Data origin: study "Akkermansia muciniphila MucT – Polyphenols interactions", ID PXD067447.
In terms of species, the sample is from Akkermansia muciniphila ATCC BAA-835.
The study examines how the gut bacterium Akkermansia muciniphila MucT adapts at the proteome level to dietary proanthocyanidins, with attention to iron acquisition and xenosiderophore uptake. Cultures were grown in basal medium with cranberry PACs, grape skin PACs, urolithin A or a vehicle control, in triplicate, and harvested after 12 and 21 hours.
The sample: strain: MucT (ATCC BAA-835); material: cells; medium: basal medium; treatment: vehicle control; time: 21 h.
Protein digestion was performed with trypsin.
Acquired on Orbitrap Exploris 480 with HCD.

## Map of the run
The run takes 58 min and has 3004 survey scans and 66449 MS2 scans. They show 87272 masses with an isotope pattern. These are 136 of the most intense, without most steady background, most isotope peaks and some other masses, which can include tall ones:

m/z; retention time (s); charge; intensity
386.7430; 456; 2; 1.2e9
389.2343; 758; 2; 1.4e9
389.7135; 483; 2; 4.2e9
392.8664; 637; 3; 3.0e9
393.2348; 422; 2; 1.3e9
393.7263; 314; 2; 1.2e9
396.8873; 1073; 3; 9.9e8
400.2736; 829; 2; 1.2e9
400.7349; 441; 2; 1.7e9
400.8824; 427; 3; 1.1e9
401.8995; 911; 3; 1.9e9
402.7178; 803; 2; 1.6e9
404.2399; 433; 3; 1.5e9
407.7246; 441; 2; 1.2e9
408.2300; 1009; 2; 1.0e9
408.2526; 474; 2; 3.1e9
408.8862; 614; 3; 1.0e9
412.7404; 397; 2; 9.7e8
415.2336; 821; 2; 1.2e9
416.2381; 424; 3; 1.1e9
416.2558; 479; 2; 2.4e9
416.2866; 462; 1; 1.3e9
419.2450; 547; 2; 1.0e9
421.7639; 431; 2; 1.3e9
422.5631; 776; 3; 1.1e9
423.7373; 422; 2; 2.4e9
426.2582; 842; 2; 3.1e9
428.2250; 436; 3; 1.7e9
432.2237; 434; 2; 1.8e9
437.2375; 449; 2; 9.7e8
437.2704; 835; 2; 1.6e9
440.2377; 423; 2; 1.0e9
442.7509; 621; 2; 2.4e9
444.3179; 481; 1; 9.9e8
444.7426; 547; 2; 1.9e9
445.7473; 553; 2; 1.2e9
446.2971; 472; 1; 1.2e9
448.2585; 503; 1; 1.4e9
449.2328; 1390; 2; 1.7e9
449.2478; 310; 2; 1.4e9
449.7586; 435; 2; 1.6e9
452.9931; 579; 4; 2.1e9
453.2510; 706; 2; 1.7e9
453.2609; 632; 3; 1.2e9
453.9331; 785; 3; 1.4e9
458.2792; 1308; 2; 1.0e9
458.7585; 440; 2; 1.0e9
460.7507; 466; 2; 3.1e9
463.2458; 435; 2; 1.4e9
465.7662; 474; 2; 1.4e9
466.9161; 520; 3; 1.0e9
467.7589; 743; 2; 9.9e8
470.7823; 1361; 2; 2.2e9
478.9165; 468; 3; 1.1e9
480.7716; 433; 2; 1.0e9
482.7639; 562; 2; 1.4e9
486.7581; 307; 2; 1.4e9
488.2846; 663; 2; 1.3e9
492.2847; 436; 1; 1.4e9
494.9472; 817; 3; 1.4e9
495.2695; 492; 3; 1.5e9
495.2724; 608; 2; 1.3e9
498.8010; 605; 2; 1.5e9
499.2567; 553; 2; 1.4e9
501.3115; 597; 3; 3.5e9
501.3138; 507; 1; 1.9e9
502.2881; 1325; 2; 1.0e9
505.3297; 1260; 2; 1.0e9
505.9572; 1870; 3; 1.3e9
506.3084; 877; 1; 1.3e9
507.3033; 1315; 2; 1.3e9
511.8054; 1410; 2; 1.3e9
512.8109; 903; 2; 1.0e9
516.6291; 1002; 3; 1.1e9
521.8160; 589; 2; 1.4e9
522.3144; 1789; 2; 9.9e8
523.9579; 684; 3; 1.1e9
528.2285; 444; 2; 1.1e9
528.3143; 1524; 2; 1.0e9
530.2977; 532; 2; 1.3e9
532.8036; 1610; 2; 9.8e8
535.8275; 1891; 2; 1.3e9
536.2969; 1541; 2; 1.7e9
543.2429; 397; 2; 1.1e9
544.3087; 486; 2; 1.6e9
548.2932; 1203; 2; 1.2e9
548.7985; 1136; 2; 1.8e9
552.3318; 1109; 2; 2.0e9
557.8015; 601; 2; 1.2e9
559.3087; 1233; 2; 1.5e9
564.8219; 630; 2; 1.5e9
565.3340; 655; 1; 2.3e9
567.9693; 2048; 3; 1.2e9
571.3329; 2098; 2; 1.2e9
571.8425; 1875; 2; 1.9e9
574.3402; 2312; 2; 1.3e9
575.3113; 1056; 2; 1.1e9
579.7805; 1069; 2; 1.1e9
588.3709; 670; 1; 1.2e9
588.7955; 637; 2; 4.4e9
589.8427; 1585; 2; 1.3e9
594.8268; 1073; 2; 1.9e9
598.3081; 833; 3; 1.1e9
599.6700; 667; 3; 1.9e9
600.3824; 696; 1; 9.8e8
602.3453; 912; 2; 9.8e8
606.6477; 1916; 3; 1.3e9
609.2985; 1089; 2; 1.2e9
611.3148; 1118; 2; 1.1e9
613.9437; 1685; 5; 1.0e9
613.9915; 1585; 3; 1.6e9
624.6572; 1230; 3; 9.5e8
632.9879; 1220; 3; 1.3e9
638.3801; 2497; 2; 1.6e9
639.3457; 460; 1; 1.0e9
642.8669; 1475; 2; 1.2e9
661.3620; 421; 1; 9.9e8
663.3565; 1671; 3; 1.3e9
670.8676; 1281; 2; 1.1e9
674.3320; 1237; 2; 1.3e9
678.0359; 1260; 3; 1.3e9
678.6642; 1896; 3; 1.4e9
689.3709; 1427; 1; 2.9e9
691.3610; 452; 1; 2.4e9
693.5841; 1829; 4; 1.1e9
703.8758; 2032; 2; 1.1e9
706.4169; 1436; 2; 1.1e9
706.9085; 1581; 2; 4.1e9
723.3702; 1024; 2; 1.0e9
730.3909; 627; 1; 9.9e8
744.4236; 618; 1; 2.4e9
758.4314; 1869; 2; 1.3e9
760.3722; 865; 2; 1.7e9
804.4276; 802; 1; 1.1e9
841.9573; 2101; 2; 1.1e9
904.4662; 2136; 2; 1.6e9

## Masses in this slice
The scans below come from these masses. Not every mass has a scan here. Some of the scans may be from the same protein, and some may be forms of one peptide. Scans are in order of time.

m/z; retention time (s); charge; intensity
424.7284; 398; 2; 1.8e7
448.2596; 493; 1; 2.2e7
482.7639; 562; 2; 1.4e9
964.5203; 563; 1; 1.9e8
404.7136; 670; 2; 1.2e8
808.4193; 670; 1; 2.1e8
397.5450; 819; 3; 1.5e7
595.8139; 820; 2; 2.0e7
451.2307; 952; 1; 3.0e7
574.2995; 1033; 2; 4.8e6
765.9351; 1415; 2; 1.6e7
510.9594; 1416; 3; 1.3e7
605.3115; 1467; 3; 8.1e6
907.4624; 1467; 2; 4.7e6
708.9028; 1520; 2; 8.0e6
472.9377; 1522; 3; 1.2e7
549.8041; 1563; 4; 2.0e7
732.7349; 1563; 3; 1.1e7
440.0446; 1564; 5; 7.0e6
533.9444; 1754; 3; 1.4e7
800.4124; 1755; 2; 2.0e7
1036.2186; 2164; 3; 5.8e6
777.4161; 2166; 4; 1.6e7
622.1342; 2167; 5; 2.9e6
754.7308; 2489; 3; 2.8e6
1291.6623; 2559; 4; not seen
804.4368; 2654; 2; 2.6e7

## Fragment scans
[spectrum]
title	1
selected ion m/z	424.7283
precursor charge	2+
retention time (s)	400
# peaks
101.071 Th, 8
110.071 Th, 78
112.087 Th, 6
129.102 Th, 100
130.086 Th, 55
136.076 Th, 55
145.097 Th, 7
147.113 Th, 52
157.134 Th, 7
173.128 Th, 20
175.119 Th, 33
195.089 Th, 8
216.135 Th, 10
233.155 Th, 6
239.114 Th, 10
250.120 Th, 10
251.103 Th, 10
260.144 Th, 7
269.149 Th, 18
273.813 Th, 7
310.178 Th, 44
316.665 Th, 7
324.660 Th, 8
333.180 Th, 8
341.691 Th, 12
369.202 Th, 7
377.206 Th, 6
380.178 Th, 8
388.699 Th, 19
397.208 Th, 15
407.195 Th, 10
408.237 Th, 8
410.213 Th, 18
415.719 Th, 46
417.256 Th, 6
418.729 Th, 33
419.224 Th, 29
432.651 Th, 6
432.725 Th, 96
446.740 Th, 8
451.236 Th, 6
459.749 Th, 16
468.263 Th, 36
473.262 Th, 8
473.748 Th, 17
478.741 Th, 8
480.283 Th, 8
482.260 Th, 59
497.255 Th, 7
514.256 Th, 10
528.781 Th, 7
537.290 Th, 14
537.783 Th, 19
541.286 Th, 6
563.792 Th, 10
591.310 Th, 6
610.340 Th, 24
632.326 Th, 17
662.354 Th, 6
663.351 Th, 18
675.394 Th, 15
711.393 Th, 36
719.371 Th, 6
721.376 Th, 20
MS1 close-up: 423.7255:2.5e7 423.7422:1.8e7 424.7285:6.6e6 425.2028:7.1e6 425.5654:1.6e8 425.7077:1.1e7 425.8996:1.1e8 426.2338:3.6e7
Best candidate: HTIQHGR
Chance of being right: 0.95
Fragment ions: 175.119 is y1, 369.202 is y3, 497.255 is y4, 610.340 is y5, 711.393 is y6, 239.114 is b2, 415.719 is precursor-H2O²⁺, 101.071 is imm. Q, 110.071 is imm. H, 112.087 is imm. R-NH3

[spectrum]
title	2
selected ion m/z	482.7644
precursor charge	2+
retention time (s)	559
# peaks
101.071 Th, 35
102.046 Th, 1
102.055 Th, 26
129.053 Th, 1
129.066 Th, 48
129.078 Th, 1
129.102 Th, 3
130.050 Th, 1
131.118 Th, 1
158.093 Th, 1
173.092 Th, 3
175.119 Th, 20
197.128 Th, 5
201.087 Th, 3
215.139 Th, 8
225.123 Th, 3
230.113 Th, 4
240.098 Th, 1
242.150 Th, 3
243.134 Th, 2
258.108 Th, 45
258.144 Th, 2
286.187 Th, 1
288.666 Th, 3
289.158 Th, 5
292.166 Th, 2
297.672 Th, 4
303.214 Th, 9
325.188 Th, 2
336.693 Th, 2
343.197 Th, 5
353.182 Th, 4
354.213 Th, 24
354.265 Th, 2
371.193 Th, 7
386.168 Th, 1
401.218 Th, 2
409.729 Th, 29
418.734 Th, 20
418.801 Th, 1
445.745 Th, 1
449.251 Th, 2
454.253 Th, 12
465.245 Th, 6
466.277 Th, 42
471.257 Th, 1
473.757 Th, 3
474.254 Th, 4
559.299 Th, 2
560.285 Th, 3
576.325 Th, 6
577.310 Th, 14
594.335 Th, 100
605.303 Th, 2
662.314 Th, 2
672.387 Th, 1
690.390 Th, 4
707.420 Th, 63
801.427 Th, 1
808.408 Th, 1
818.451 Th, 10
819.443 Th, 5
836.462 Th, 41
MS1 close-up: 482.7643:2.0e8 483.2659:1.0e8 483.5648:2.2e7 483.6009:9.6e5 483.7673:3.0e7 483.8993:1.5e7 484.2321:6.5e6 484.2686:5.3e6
Best candidate: GAEIQYKR
Chance of being right: 0.99
Fragment ions: 175.119 is y1, 303.214 is y2, 466.277 is y3, 594.335 is y4, 297.672 is y4²⁺, 707.420 is y5, 354.213 is y5²⁺, 836.462 is y6, 418.734 is y6²⁺, 454.253 is y7²⁺, 129.066 is b2, 258.108 is b3, 371.193 is b4, 662.314 is b6, 158.093 is y1-NH3, 286.187 is y2-NH3, 449.251 is y3-NH3, 576.325 is y4-H2O, 577.310 is y4-NH3, 289.158 is y4-NH3²⁺, 690.390 is y5-NH3, 818.451 is y6-H2O, 819.443 is y6-NH3, 409.729 is y6-H2O²⁺, 240.098 is b3-H2O, 353.182 is b4-H2O, 101.071 is a2, 230.113 is a3, 343.197 is a4, 473.757 is precursor-H2O²⁺, 474.254 is precursor-NH3²⁺, 173.092 is int. AE-CO, 201.087 is int. AE, 215.139 is int. EI-CO, 225.123 is int. EI-H2O, 242.150 is int. IQ, 243.134 is int. EI, 292.166 is int. YK, 102.055 is imm. E

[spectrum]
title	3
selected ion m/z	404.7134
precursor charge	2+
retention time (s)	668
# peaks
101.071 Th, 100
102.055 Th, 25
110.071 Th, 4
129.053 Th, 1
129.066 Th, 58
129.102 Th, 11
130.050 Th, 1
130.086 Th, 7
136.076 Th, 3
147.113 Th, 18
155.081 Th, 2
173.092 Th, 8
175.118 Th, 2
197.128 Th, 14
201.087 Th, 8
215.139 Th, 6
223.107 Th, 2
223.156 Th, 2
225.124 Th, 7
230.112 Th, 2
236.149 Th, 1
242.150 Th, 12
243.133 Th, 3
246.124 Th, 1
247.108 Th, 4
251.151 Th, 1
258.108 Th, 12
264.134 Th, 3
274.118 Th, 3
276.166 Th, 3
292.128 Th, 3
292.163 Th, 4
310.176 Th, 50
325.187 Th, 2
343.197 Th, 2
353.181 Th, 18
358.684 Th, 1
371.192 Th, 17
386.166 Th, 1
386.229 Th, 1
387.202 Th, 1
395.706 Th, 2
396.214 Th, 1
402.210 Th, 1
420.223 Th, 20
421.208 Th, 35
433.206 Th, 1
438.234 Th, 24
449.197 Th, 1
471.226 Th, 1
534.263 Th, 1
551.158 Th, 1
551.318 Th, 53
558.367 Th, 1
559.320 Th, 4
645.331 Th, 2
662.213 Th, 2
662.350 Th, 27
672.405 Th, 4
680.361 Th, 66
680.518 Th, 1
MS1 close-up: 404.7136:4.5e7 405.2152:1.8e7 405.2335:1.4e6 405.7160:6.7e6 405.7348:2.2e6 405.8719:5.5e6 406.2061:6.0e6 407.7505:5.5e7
Relative to scan 2, the neutral mass is about 156.10 Da lighter. Recurring here: scan 2's b2, b3 and b4. Shifted by that mass, divided by the ion's charge: that scan's y2 to 147.113 (y1 here), y3 to 310.176 (y2 here), y4 to 438.234 (y3 here), y5 to 551.318 (y4 here), y5²⁺ to 276.166 (y4²⁺ here).
Best candidate: GAEIQYK
Chance of being right: 0.99
Fragment ions: 147.113 is y1, 310.176 is y2, 438.234 is y3, 551.318 is y4, 276.166 is y4²⁺, 680.361 is y5, 129.066 is b2, 258.108 is b3, 371.192 is b4, 129.102 is y1-H2O, 130.086 is y1-NH3, 292.163 is y2-H2O, 420.223 is y3-H2O, 421.208 is y3-NH3, 662.350 is y5-H2O, 353.181 is b4-H2O, 101.071 is a2, 230.112 is a3, 343.197 is a4, 395.706 is precursor-H2O²⁺, 173.092 is int. AE-CO, 201.087 is int. AE, 215.139 is int. EI-CO, 225.124 is int. EI-H2O, 242.150 is int. IQ, 243.133 is int. EI, 264.134 is int. QY-CO, 292.128 is int. QY, 102.055 is imm. E, 136.076 is imm. Y

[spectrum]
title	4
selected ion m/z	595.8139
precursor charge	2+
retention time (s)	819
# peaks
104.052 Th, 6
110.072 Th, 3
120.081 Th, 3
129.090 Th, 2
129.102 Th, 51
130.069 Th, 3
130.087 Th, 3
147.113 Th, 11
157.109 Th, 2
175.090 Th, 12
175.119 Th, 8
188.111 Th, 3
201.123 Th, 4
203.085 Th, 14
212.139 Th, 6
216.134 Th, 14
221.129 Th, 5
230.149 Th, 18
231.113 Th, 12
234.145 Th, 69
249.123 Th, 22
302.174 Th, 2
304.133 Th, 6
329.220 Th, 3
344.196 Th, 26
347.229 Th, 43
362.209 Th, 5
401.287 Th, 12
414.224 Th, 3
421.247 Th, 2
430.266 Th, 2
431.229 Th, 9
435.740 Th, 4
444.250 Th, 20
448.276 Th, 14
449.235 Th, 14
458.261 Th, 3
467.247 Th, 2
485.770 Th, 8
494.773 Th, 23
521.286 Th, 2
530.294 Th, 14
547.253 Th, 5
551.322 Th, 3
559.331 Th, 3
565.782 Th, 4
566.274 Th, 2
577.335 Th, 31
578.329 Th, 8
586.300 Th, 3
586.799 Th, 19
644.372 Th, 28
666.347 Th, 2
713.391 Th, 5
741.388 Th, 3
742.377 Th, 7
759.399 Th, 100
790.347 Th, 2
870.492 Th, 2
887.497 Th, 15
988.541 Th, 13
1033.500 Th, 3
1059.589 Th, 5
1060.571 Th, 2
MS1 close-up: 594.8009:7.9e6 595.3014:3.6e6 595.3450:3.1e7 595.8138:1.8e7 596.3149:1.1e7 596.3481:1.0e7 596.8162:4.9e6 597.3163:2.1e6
Best candidate: MATKN(deam)GADIIR
Chance of being right: 0.99
Fragment ions: 175.119 is y1, 401.287 is y3, 644.372 is y6, 759.399 is y7, 887.497 is y8, 444.250 is y8²⁺, 988.541 is y9, 494.773 is y9²⁺, 1059.589 is y10, 530.294 is y10²⁺, 203.085 is b2, 304.133 is b3, 547.253 is b5, 790.347 is b8, 157.109 is y1-H2O, 741.388 is y7-H2O, 742.377 is y7-NH3, 435.740 is y8-NH3²⁺, 485.770 is y9-H2O²⁺, 521.286 is y10-H2O²⁺, 175.090 is a2, 212.139 is int. TK-H2O, 230.149 is int. TK, 104.052 is imm. M

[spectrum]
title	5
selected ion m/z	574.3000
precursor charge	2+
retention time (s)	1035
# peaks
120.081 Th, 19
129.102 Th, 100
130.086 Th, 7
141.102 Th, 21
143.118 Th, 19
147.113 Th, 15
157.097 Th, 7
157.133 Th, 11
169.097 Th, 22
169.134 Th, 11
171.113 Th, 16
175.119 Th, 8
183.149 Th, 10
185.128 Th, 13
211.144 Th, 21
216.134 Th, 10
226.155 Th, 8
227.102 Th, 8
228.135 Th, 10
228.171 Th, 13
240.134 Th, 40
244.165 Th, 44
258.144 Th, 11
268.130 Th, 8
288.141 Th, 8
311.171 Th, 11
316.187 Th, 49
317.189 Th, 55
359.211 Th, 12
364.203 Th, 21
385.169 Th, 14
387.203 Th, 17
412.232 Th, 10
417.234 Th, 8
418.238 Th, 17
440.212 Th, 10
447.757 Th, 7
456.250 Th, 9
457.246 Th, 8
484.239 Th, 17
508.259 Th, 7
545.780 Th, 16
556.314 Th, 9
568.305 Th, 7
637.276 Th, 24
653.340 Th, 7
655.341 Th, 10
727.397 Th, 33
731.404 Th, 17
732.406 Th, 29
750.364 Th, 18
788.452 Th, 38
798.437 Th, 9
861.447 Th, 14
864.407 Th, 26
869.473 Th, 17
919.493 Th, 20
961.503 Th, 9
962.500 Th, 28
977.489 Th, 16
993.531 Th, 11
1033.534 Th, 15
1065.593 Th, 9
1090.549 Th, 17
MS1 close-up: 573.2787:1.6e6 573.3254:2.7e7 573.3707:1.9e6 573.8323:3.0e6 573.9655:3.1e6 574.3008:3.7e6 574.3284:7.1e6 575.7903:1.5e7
Best candidate: AVINLSSNDSK
Chance of being right: 0.90
Fragment ions: 147.113 is y1, 637.276 is y6, 750.364 is y7, 864.407 is y8, 977.489 is y9, 171.113 is b2, 129.102 is y1-H2O, 130.086 is y1-NH3, 216.134 is y2-H2O, 143.118 is a2

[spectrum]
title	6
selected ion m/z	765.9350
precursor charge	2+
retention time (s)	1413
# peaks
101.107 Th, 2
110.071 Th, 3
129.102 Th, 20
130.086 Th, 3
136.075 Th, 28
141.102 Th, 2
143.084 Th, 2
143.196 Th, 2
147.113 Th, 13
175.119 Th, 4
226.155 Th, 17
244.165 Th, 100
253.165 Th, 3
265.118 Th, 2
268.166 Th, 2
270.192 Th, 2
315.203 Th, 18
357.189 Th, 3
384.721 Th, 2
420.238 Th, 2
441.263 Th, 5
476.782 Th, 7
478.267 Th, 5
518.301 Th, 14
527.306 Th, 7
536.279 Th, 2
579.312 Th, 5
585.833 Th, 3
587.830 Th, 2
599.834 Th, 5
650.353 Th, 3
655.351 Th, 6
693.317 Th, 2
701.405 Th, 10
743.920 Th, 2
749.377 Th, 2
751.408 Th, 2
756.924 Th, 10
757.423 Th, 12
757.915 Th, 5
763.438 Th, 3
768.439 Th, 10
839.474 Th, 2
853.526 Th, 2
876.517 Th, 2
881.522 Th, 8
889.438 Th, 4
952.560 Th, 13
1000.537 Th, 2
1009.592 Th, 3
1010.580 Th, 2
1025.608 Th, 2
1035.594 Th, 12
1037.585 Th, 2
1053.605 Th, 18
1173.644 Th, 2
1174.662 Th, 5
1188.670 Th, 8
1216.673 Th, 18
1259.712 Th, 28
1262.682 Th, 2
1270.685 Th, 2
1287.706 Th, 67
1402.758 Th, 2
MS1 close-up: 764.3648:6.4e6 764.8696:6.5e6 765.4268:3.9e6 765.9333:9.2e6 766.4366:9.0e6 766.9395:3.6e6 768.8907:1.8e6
Best candidate: IRQQEILATYAPK
Chance of being right: 0.99
Fragment ions: 147.113 is y1, 244.165 is y2, 315.203 is y3, 478.267 is y4, 579.312 is y5, 650.353 is y6, 763.438 is y7, 876.517 is y8, 270.192 is b2, 655.351 is b5, 768.439 is b6, 384.721 is b6²⁺, 881.522 is b7, 441.263 is b7²⁺, 952.560 is b8, 476.782 is b8²⁺, 1053.605 is b9, 527.306 is b9²⁺, 1216.673 is b10, 1287.706 is b11, 129.102 is y1-H2O, 130.086 is y1-NH3, 226.155 is y2-H2O, 253.165 is b2-NH3, 751.408 is b6-NH3, 1035.594 is b9-H2O, 518.301 is b9-H2O²⁺, 599.834 is b10-H2O²⁺, 1270.685 is b11-NH3, 853.526 is a7, 1025.608 is a9, 1188.670 is a10, 1259.712 is a11, 756.924 is precursor-H2O²⁺, 757.423 is precursor-NH3²⁺, 265.118 is int. TY, 101.107 is imm. K, 136.075 is imm. Y

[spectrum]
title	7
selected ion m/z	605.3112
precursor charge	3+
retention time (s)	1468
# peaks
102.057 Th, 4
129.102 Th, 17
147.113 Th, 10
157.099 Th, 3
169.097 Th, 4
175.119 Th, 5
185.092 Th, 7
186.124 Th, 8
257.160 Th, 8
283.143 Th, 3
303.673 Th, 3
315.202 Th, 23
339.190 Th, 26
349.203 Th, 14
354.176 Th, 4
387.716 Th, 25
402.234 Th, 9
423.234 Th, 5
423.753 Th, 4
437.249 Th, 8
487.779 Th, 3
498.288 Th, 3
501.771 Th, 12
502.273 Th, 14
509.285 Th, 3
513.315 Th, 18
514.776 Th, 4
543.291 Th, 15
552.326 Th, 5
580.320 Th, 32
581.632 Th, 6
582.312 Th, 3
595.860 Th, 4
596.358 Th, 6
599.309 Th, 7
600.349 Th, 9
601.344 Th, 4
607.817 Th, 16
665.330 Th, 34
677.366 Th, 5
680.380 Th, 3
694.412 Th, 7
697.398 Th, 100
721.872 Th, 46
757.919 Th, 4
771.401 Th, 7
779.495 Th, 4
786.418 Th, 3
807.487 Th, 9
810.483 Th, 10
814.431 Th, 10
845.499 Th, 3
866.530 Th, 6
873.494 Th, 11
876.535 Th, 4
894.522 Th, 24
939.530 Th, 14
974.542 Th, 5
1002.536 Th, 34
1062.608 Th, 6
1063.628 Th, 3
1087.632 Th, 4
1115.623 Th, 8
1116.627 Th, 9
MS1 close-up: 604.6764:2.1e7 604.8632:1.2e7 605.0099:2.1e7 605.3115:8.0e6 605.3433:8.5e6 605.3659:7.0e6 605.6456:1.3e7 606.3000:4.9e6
Best candidate: ADGKIDWTRPAEEIGR
Chance of being right: 0.90
Fragment ions: 175.119 is y1, 771.401 is y7, 514.776 is y9²⁺, 607.817 is y10²⁺, 665.330 is y11²⁺, 721.872 is y12²⁺, 814.431 is y14²⁺, 543.291 is y14³⁺, 581.632 is y15³⁺, 354.176 is b4-H2O, 599.309 is precursor-H2O³⁺
Looks chimeric with: APRPSAPPVELPSPAVAR, 3+, precursor 604.68. Ions: 169.097 is b2, 509.285 is b5, 513.315 is y5, 580.320 is b6, 600.349 is y6, 697.398 is y7, 810.483 is y8, 873.494 is b9, 939.530 is y9, 1002.536 is b10, 1115.623 is b11

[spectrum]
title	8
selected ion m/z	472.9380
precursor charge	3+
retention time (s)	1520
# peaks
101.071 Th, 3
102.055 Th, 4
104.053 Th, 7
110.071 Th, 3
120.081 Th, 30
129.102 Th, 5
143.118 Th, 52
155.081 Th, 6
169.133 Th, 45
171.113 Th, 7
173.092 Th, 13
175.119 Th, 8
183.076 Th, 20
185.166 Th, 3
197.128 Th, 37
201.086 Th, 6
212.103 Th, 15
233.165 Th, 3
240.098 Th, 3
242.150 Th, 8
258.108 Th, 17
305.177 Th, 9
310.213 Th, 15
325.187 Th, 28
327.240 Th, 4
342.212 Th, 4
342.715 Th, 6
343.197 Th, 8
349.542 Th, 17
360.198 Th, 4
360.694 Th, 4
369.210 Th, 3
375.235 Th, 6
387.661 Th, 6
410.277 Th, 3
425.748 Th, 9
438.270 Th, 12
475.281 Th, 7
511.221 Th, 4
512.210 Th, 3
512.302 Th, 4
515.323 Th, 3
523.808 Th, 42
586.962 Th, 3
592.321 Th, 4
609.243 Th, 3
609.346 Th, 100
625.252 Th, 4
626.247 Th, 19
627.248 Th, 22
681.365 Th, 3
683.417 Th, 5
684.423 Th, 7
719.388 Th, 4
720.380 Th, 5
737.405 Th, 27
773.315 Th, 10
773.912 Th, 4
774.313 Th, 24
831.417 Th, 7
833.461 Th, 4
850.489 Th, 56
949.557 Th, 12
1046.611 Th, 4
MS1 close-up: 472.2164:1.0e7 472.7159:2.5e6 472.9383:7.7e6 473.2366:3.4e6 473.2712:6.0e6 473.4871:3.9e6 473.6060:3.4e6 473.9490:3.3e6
Best candidate: EAGIPVLQPHSLR
Chance of being right: 0.99
Fragment ions: 175.119 is y1, 375.235 is y3, 609.346 is y5, 305.177 is y5²⁺, 737.405 is y6, 369.210 is y6²⁺, 850.489 is y7, 425.748 is y7²⁺, 949.557 is y8, 475.281 is y8²⁺, 1046.611 is y9, 523.808 is y9²⁺, 201.086 is b2, 258.108 is b3, 592.321 is y5-NH3, 719.388 is y6-H2O, 720.380 is y6-NH3, 360.198 is y6-H2O²⁺, 360.694 is y6-NH3²⁺, 833.461 is y7-NH3, 183.076 is b2-H2O, 240.098 is b3-H2O, 102.055 is a1, 173.092 is a2, 143.118 is int. GI-CO, 169.133 is int. PV-CO, 171.113 is int. GI, 197.128 is int. PV, 242.150 is int. LQ, 310.213 is int. IPV, 438.270 is int. PVLQ, 101.071 is imm. Q, 110.071 is imm. H

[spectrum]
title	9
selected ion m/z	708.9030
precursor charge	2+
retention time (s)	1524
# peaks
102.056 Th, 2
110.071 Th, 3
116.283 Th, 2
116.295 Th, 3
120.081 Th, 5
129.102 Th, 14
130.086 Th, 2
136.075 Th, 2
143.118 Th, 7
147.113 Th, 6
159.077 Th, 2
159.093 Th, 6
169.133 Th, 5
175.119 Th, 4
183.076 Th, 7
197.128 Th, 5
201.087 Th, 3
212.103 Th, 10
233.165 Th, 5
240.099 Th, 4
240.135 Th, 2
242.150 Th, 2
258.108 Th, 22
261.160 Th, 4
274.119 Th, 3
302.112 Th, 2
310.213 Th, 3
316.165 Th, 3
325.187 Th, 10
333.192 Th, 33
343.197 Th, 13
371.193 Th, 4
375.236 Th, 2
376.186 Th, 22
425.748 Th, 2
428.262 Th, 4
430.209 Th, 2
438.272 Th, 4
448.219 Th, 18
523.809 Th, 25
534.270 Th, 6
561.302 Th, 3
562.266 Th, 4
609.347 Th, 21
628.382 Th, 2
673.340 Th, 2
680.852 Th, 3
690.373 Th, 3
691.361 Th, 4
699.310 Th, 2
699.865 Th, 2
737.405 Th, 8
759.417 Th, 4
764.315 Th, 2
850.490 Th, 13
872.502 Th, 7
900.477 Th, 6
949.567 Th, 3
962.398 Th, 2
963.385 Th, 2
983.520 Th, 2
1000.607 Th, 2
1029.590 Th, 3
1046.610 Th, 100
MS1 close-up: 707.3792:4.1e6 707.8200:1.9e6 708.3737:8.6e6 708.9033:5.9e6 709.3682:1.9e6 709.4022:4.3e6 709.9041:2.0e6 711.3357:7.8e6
The same neutral mass as scan 8, in a different charge state and at about the same time. Shared peaks include that scan's y3, y5, y6, y7, y7²⁺, y8, y9 and y9²⁺.
Best candidate: EAGIPVLQPHSLR
Chance of being right: 0.99
Fragment ions: 175.119 is y1, 375.236 is y3, 609.347 is y5, 737.405 is y6, 850.490 is y7, 425.748 is y7²⁺, 949.567 is y8, 1046.610 is y9, 523.809 is y9²⁺, 201.087 is b2, 258.108 is b3, 371.193 is b4, 1029.590 is y9-NH3, 183.076 is b2-H2O, 240.099 is b3-H2O, 102.056 is a1, 343.197 is a4, 169.133 is int. PV-CO, 197.128 is int. PV, 242.150 is int. LQ, 310.213 is int. IPV, 438.272 is int. PVLQ, 110.071 is imm. H
Looks chimeric with: SAEQKLMSIPGVR, 2+, precursor 708.39. Ions: 159.077 is b2, 428.262 is y4, 628.382 is y6, 759.417 is y7, 872.502 is y8

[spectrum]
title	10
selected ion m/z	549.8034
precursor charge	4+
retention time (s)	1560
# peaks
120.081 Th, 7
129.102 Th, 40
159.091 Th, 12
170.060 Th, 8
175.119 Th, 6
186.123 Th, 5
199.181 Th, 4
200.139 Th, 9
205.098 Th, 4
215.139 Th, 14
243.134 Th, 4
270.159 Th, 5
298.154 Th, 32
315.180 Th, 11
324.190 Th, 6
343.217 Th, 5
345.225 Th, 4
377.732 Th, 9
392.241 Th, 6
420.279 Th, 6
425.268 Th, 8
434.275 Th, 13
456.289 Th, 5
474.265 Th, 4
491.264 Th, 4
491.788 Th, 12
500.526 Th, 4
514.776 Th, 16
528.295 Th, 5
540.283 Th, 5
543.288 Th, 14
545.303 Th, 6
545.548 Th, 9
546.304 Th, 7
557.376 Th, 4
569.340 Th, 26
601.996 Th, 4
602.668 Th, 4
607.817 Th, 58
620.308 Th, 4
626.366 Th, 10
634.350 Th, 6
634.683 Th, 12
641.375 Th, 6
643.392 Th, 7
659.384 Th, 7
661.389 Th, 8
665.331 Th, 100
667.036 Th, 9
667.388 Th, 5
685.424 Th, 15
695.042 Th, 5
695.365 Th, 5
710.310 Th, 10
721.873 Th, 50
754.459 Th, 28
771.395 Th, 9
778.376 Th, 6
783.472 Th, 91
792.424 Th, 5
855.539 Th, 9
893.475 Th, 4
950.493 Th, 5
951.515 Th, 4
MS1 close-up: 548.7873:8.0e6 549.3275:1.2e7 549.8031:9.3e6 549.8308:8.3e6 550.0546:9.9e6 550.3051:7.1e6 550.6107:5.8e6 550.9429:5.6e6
Compared with scan 7, the neutral mass is about 382.27 Da heavier. Shared peaks include that scan's y1, y7, y9²⁺, y10²⁺, y11²⁺, y12²⁺ and y14³⁺.
Best candidate: LLRADGKIDWTRPAEEIGR
Chance of being right: 0.99
Fragment ions: 175.119 is y1, 345.225 is y3, 474.265 is y4, 771.395 is y7, 514.776 is y9²⁺, 607.817 is y10²⁺, 665.331 is y11²⁺, 721.873 is y12²⁺, 543.288 is y14³⁺, 695.042 is y18³⁺, 569.340 is b5, 626.366 is b6, 754.459 is b7, 377.732 is b7²⁺, 434.275 is b8²⁺, 491.788 is b9²⁺, 425.268 is b8-H2O²⁺, 199.181 is a2, 545.303 is precursor-H2O⁴⁺, 545.548 is precursor-NH3⁴⁺, 186.123 is int. GK, 215.139 is int. EI-CO, 243.134 is int. EI, 159.091 is imm. W

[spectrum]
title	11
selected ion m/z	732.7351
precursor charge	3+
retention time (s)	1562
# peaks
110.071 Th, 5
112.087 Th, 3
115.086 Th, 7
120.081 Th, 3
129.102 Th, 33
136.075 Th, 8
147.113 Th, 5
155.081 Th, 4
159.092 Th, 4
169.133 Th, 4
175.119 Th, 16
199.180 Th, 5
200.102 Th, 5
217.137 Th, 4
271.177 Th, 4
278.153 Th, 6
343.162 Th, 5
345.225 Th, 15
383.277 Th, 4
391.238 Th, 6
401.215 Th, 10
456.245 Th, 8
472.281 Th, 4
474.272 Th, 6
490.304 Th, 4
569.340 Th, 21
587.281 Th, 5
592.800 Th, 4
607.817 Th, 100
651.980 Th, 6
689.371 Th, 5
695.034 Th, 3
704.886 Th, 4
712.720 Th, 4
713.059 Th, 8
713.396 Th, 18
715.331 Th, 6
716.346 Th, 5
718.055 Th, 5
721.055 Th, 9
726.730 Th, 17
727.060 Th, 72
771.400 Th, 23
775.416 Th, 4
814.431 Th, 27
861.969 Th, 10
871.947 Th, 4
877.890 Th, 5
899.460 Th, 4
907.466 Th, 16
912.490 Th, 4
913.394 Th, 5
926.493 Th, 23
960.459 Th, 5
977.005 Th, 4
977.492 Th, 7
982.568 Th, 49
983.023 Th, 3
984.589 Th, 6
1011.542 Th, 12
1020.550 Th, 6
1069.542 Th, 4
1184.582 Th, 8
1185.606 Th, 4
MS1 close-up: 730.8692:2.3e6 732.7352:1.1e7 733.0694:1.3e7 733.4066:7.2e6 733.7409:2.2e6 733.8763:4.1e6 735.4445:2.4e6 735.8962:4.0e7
The same neutral mass as scan 10, at another charge and at about the same time. The peaks in common include that scan's b5, y1, y3, y4, y7 and y10²⁺.
Best candidate: LLRADGKIDWTRPAEEIGR
Chance of being right: 0.99
Fragment ions: 175.119 is y1, 345.225 is y3, 474.272 is y4, 771.400 is y7, 607.817 is y10²⁺, 814.431 is y14²⁺, 871.947 is y15²⁺, 907.466 is y16²⁺, 383.277 is b3, 569.340 is b5, 982.568 is b9, 713.396 is b12²⁺, 861.969 is b15²⁺, 926.493 is b16²⁺, 983.023 is b17²⁺, 1011.542 is b18²⁺, 977.005 is y17-NH3²⁺, 704.886 is b12-NH3²⁺, 199.180 is a2, 726.730 is precursor-H2O³⁺, 727.060 is precursor-NH3³⁺, 112.087 is imm. R-NH3, 159.092 is imm. W

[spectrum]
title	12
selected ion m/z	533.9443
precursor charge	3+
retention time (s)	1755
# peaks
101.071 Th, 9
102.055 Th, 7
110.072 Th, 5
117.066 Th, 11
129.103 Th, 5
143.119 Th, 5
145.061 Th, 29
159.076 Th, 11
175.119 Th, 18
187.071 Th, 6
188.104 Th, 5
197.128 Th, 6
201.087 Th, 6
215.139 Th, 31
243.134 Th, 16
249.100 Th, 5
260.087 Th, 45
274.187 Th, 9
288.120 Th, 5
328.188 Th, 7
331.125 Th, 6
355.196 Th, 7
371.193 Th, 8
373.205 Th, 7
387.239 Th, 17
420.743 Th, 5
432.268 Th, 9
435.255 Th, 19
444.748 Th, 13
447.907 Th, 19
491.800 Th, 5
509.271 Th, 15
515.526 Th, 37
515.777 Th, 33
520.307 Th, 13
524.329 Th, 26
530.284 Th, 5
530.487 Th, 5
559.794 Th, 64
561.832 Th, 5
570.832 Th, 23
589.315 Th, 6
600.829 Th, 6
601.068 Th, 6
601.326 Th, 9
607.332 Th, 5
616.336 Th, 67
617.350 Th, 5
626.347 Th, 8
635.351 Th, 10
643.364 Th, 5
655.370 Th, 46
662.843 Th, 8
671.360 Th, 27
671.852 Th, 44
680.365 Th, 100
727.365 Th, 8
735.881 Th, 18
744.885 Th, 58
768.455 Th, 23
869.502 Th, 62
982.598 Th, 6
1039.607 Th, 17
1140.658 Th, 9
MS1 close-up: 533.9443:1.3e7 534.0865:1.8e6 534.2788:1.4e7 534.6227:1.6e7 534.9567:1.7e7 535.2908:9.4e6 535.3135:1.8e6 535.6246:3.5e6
Best candidate: SGDAETGITIMHIVR
Chance of being right: 0.99
Fragment ions: 175.119 is y1, 274.187 is y2, 524.329 is y4, 655.370 is y5, 328.188 is y5²⁺, 768.455 is y6, 869.502 is y7, 435.255 is y7²⁺, 491.800 is y8²⁺, 1039.607 is y9, 520.307 is y9²⁺, 1140.658 is y10, 570.832 is y10²⁺, 635.351 is y11²⁺, 145.061 is b2, 260.087 is b3, 331.125 is b4, 561.832 is y10-H2O²⁺, 626.347 is y11-H2O²⁺, 117.066 is a2, 288.120 is int. ETG, 373.205 is int. TGIT, 102.055 is imm. E, 110.072 is imm. H

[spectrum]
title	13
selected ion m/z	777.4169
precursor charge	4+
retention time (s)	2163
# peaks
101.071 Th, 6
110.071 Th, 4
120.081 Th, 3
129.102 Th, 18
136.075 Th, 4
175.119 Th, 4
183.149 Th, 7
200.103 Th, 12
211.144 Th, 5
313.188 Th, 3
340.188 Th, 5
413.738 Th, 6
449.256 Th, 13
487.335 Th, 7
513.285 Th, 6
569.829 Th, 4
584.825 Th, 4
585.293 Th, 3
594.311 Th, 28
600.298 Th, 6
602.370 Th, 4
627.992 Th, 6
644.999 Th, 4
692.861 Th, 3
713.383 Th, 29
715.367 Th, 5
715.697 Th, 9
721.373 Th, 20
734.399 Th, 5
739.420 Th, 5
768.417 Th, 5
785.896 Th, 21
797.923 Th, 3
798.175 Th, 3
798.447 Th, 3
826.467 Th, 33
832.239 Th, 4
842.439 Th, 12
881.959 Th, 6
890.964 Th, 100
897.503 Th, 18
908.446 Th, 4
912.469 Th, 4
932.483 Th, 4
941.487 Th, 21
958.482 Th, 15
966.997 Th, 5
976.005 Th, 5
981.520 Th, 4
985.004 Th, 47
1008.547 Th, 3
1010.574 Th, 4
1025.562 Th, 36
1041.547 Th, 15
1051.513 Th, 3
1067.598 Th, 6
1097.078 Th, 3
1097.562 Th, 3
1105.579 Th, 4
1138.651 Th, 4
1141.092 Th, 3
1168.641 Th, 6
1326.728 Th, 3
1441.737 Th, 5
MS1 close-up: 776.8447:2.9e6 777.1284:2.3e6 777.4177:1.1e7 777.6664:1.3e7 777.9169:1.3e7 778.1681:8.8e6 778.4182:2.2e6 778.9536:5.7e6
Best candidate: KLDAGDIIAQISTPLEGSETGGTLHDKLAR
Chance of being right: 0.99
Fragment ions: 175.119 is y1, 487.335 is y4, 739.420 is y6, 1010.574 is y9, 1067.598 is y10, 1168.641 is y11, 584.825 is y11²⁺, 692.861 is y13²⁺, 1441.737 is y14, 721.373 is y14²⁺, 785.896 is y15²⁺, 842.439 is y16²⁺, 890.964 is y17²⁺, 594.311 is y17³⁺, 941.487 is y18²⁺, 627.992 is y18³⁺, 985.004 is y19²⁺, 1041.547 is y20²⁺, 1105.579 is y21²⁺, 1141.092 is y22²⁺, 600.298 is b6, 713.383 is b7, 826.467 is b8, 413.738 is b8²⁺, 897.503 is b9, 449.256 is b9²⁺, 1025.562 is b10, 513.285 is b10²⁺, 1138.651 is b11, 569.829 is b11²⁺, 1326.728 is b13, 881.959 is y17-H2O²⁺, 932.483 is y18-H2O²⁺, 976.005 is y19-H2O²⁺, 340.188 is b3-NH3, 183.149 is int. PL-CO, 200.103 is int. AQ, 211.144 is int. PL, 313.188 is int. IAQ, 101.071 is imm. Q, 110.071 is imm. H

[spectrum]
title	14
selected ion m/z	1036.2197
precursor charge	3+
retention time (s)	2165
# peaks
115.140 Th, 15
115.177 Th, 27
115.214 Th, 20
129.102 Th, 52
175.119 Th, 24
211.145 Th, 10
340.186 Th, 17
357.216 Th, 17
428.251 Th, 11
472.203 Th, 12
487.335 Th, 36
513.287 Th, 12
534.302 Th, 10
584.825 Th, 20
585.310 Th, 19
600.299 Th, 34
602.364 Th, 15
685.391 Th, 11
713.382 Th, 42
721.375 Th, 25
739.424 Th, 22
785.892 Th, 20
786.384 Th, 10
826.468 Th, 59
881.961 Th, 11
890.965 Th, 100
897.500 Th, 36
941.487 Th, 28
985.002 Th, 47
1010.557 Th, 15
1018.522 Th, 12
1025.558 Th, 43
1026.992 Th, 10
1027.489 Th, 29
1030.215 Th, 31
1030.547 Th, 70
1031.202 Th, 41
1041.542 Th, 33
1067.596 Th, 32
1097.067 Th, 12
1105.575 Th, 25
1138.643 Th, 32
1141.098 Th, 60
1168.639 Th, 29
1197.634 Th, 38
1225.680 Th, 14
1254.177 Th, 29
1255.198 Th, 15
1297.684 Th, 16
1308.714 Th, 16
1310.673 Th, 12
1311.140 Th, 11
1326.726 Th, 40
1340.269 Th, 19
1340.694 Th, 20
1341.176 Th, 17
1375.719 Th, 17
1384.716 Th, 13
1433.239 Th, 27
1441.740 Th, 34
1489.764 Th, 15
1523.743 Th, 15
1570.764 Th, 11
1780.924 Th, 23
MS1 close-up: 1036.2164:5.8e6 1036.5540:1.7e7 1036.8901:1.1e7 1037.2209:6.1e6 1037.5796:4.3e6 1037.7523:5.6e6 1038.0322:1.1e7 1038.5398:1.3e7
The same neutral mass as scan 13, at another charge and at about the same time. Recurring here: that scan's y14²⁺, y15²⁺, y17²⁺, y18²⁺, y19²⁺, y20²⁺, y21²⁺ and y22²⁺.
Best candidate: KLDAGDIIAQISTPLEGSETGGTLHDKLAR
Chance of being right: 0.99
Fragment ions: 175.119 is y1, 487.335 is y4, 602.364 is y5, 739.424 is y6, 1067.596 is y10, 534.302 is y10²⁺, 1168.639 is y11, 584.825 is y11²⁺, 1297.684 is y12, 1384.716 is y13, 1441.740 is y14, 721.375 is y14²⁺, 1570.764 is y15, 785.892 is y15²⁺, 1780.924 is y17, 890.965 is y17²⁺, 941.487 is y18²⁺, 985.002 is y19²⁺, 1041.542 is y20²⁺, 1105.575 is y21²⁺, 1141.098 is y22²⁺, 1197.634 is y23²⁺, 1254.177 is y24²⁺, 1375.719 is y27²⁺, 1433.239 is y28²⁺, 1489.764 is y29²⁺, 357.216 is b3, 428.251 is b4, 600.299 is b6, 713.382 is b7, 826.468 is b8, 897.500 is b9, 1025.558 is b10, 513.287 is b10²⁺, 1138.643 is b11, 1225.680 is b12, 1326.726 is b13, 1310.673 is b26²⁺, 881.961 is y17-H2O²⁺, 1097.067 is y21-NH3²⁺, 340.186 is b3-NH3, 1308.714 is b13-H2O, 685.391 is a7, 1030.215 is precursor-H2O³⁺, 1030.547 is precursor-NH3³⁺, 211.145 is int. PL

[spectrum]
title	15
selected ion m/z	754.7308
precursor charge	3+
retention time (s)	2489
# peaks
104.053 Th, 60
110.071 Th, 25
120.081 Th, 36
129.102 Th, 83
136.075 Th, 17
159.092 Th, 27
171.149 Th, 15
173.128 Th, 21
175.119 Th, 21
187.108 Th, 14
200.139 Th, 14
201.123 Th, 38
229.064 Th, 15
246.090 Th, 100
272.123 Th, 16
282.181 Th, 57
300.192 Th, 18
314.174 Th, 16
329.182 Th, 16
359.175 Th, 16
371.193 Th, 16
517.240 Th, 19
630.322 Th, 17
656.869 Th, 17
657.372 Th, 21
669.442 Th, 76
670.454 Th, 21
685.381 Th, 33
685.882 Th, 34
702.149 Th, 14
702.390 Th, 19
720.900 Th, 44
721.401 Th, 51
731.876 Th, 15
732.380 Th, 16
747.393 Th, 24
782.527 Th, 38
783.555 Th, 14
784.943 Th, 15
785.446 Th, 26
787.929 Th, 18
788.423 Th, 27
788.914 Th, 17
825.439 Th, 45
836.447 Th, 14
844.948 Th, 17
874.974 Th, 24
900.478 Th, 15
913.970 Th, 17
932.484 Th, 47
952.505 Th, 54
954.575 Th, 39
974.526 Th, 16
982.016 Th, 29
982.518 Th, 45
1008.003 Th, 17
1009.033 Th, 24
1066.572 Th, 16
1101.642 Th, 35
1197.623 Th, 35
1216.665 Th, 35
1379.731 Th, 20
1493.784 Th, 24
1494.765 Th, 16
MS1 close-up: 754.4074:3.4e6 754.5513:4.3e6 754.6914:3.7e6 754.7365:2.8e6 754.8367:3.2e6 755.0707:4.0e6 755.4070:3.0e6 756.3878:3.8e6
Best candidate: MNISQLIAGHPNLKDIHFDV
Chance of being right: 0.90
Fragment ions: 517.240 is y4, 630.322 is y5, 1197.623 is y10, 731.876 is y13²⁺, 788.423 is y14²⁺, 952.505 is y17²⁺, 246.090 is b2, 359.175 is b3, 836.447 is y15-NH3²⁺, 900.478 is y16-NH3²⁺, 229.064 is b2-NH3, 329.182 is int. ISQ, 104.053 is imm. M, 110.071 is imm. H, 120.081 is imm. F, 732.380 is y13²⁺ isotope
Looks chimeric with: LSVVDVGVNYDFGDLPGLVKR, 3+, precursor 754.75. Ions: 175.119 is y1, 201.123 is b2, 300.192 is b3, 669.442 is y6, 782.527 is y7, 954.575 is y9, 1101.642 is y10, 1216.665 is y11, 1379.731 is y12

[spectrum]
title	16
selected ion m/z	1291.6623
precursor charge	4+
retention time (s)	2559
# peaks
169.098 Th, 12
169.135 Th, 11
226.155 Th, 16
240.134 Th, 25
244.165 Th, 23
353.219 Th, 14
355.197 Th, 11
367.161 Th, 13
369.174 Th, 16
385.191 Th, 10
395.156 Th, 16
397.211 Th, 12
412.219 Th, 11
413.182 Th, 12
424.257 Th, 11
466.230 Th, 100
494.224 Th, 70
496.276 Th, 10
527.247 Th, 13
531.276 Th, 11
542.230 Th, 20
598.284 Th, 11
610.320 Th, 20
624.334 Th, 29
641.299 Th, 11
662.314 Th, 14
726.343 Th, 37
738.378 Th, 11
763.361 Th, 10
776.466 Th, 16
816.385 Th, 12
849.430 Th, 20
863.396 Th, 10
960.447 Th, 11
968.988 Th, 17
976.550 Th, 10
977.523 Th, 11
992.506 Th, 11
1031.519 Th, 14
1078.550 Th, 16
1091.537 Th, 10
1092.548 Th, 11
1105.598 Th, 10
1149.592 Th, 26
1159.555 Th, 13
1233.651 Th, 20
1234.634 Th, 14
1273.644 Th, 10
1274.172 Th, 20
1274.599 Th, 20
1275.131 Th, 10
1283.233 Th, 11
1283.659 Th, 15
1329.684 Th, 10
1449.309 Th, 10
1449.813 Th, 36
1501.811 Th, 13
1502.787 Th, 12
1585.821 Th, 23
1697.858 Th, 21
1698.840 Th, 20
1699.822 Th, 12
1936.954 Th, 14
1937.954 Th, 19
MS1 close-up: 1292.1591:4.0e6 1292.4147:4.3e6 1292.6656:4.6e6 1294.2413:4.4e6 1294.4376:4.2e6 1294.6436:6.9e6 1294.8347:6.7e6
Best candidate: unidentified

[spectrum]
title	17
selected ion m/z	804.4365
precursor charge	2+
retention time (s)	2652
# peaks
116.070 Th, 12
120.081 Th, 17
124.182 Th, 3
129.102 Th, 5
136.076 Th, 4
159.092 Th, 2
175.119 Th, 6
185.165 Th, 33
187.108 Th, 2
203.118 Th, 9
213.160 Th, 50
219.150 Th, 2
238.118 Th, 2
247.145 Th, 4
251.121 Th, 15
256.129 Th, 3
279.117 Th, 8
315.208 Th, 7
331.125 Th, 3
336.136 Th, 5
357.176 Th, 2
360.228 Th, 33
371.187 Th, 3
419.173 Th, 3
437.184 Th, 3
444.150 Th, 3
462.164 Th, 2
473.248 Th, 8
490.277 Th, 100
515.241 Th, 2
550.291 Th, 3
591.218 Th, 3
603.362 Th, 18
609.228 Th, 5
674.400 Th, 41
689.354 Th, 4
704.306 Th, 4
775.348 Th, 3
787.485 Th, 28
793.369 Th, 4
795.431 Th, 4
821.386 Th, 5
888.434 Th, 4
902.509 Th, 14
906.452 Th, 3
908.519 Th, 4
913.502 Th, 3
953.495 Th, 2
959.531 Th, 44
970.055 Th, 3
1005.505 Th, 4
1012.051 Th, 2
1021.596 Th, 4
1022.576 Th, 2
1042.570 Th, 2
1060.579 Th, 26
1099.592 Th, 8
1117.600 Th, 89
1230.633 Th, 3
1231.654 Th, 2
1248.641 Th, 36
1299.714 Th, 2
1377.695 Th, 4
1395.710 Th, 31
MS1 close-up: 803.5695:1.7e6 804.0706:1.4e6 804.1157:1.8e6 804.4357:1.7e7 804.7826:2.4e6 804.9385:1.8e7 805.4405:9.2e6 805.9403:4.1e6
Best candidate: IVFMGTGDIAIPAFR
Chance of being right: 0.99
Fragment ions: 175.119 is y1, 490.277 is y4, 603.362 is y5, 674.400 is y6, 787.485 is y7, 902.509 is y8, 959.531 is y9, 1060.579 is y10, 1117.600 is y11, 1248.641 is y12, 1395.710 is y13, 213.160 is b2, 360.228 is b3, 821.386 is b8, 1005.505 is b10, 473.248 is y4-NH3, 1042.570 is y10-H2O, 1099.592 is y11-H2O, 1230.633 is y12-H2O, 1377.695 is y13-H2O, 689.354 is y13-H2O²⁺, 185.165 is a2, 795.431 is precursor-H2O²⁺, 219.150 is int. VF-CO, 247.145 is int. VF, 251.121 is int. FM-CO, 279.117 is int. FM, 331.125 is int. GTGD, 336.136 is int. FMG, 357.176 is int. GDIA, 437.184 is int. FMGT, 120.081 is imm. F

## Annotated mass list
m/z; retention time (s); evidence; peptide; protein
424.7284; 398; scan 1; HTIQHGR; rpmH
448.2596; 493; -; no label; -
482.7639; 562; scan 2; GAEIQYKR; rpmH
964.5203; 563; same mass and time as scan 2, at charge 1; GAEIQYKR; rpmH
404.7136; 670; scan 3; GAEIQYK; rpmH
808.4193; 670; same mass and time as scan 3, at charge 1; GAEIQYK; rpmH
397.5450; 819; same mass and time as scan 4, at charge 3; MATKN(deam)GADIIR; rpmH
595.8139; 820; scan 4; MATKN(deam)GADIIR; rpmH
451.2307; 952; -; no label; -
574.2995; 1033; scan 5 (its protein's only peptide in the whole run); AVINLSSNDSK; nuoN (rests on one peptide)
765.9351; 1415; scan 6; IRQQEILATYAPK; fmt
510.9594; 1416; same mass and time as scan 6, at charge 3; IRQQEILATYAPK; fmt
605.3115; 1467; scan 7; ADGKIDWTRPAEEIGR; fmt
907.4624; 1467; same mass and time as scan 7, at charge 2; ADGKIDWTRPAEEIGR; fmt
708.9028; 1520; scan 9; EAGIPVLQPHSLR; fmt
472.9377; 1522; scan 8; EAGIPVLQPHSLR; fmt
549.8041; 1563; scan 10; LLRADGKIDWTRPAEEIGR; fmt
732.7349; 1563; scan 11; LLRADGKIDWTRPAEEIGR; fmt
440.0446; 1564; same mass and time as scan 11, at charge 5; LLRADGKIDWTRPAEEIGR; fmt
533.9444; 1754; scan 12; SGDAETGITIMHIVR; fmt
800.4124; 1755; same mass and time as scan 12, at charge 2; SGDAETGITIMHIVR; fmt
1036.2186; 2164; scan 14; KLDAGDIIAQISTPLEGSETGGTLHDKLAR; fmt
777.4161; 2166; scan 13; KLDAGDIIAQISTPLEGSETGGTLHDKLAR; fmt
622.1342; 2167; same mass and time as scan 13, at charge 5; KLDAGDIIAQISTPLEGSETGGTLHDKLAR; fmt
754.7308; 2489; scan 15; MNISQLIAGHPNLKDIHFDV; fmt
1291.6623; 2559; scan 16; no label; -
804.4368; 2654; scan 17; IVFMGTGDIAIPAFR; fmt

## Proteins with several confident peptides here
- Scans 1, 2, 3 and 4: 4 peptides of Large ribosomal subunit protein bL34 (rpmH, B2URJ7). These scans cover residues 23-33 and 47-61 of its 61 residues.
- Scans 6, 7, 8, 9, 10, 11, 12, 13, 14, 15 and 17: 8 peptides of Methionyl-tRNA formyltransferase (fmt, B2UQR9). These scans cover residues 3-17, 53-65, 125-169, 190-221 and 295-314 of its 314 residues.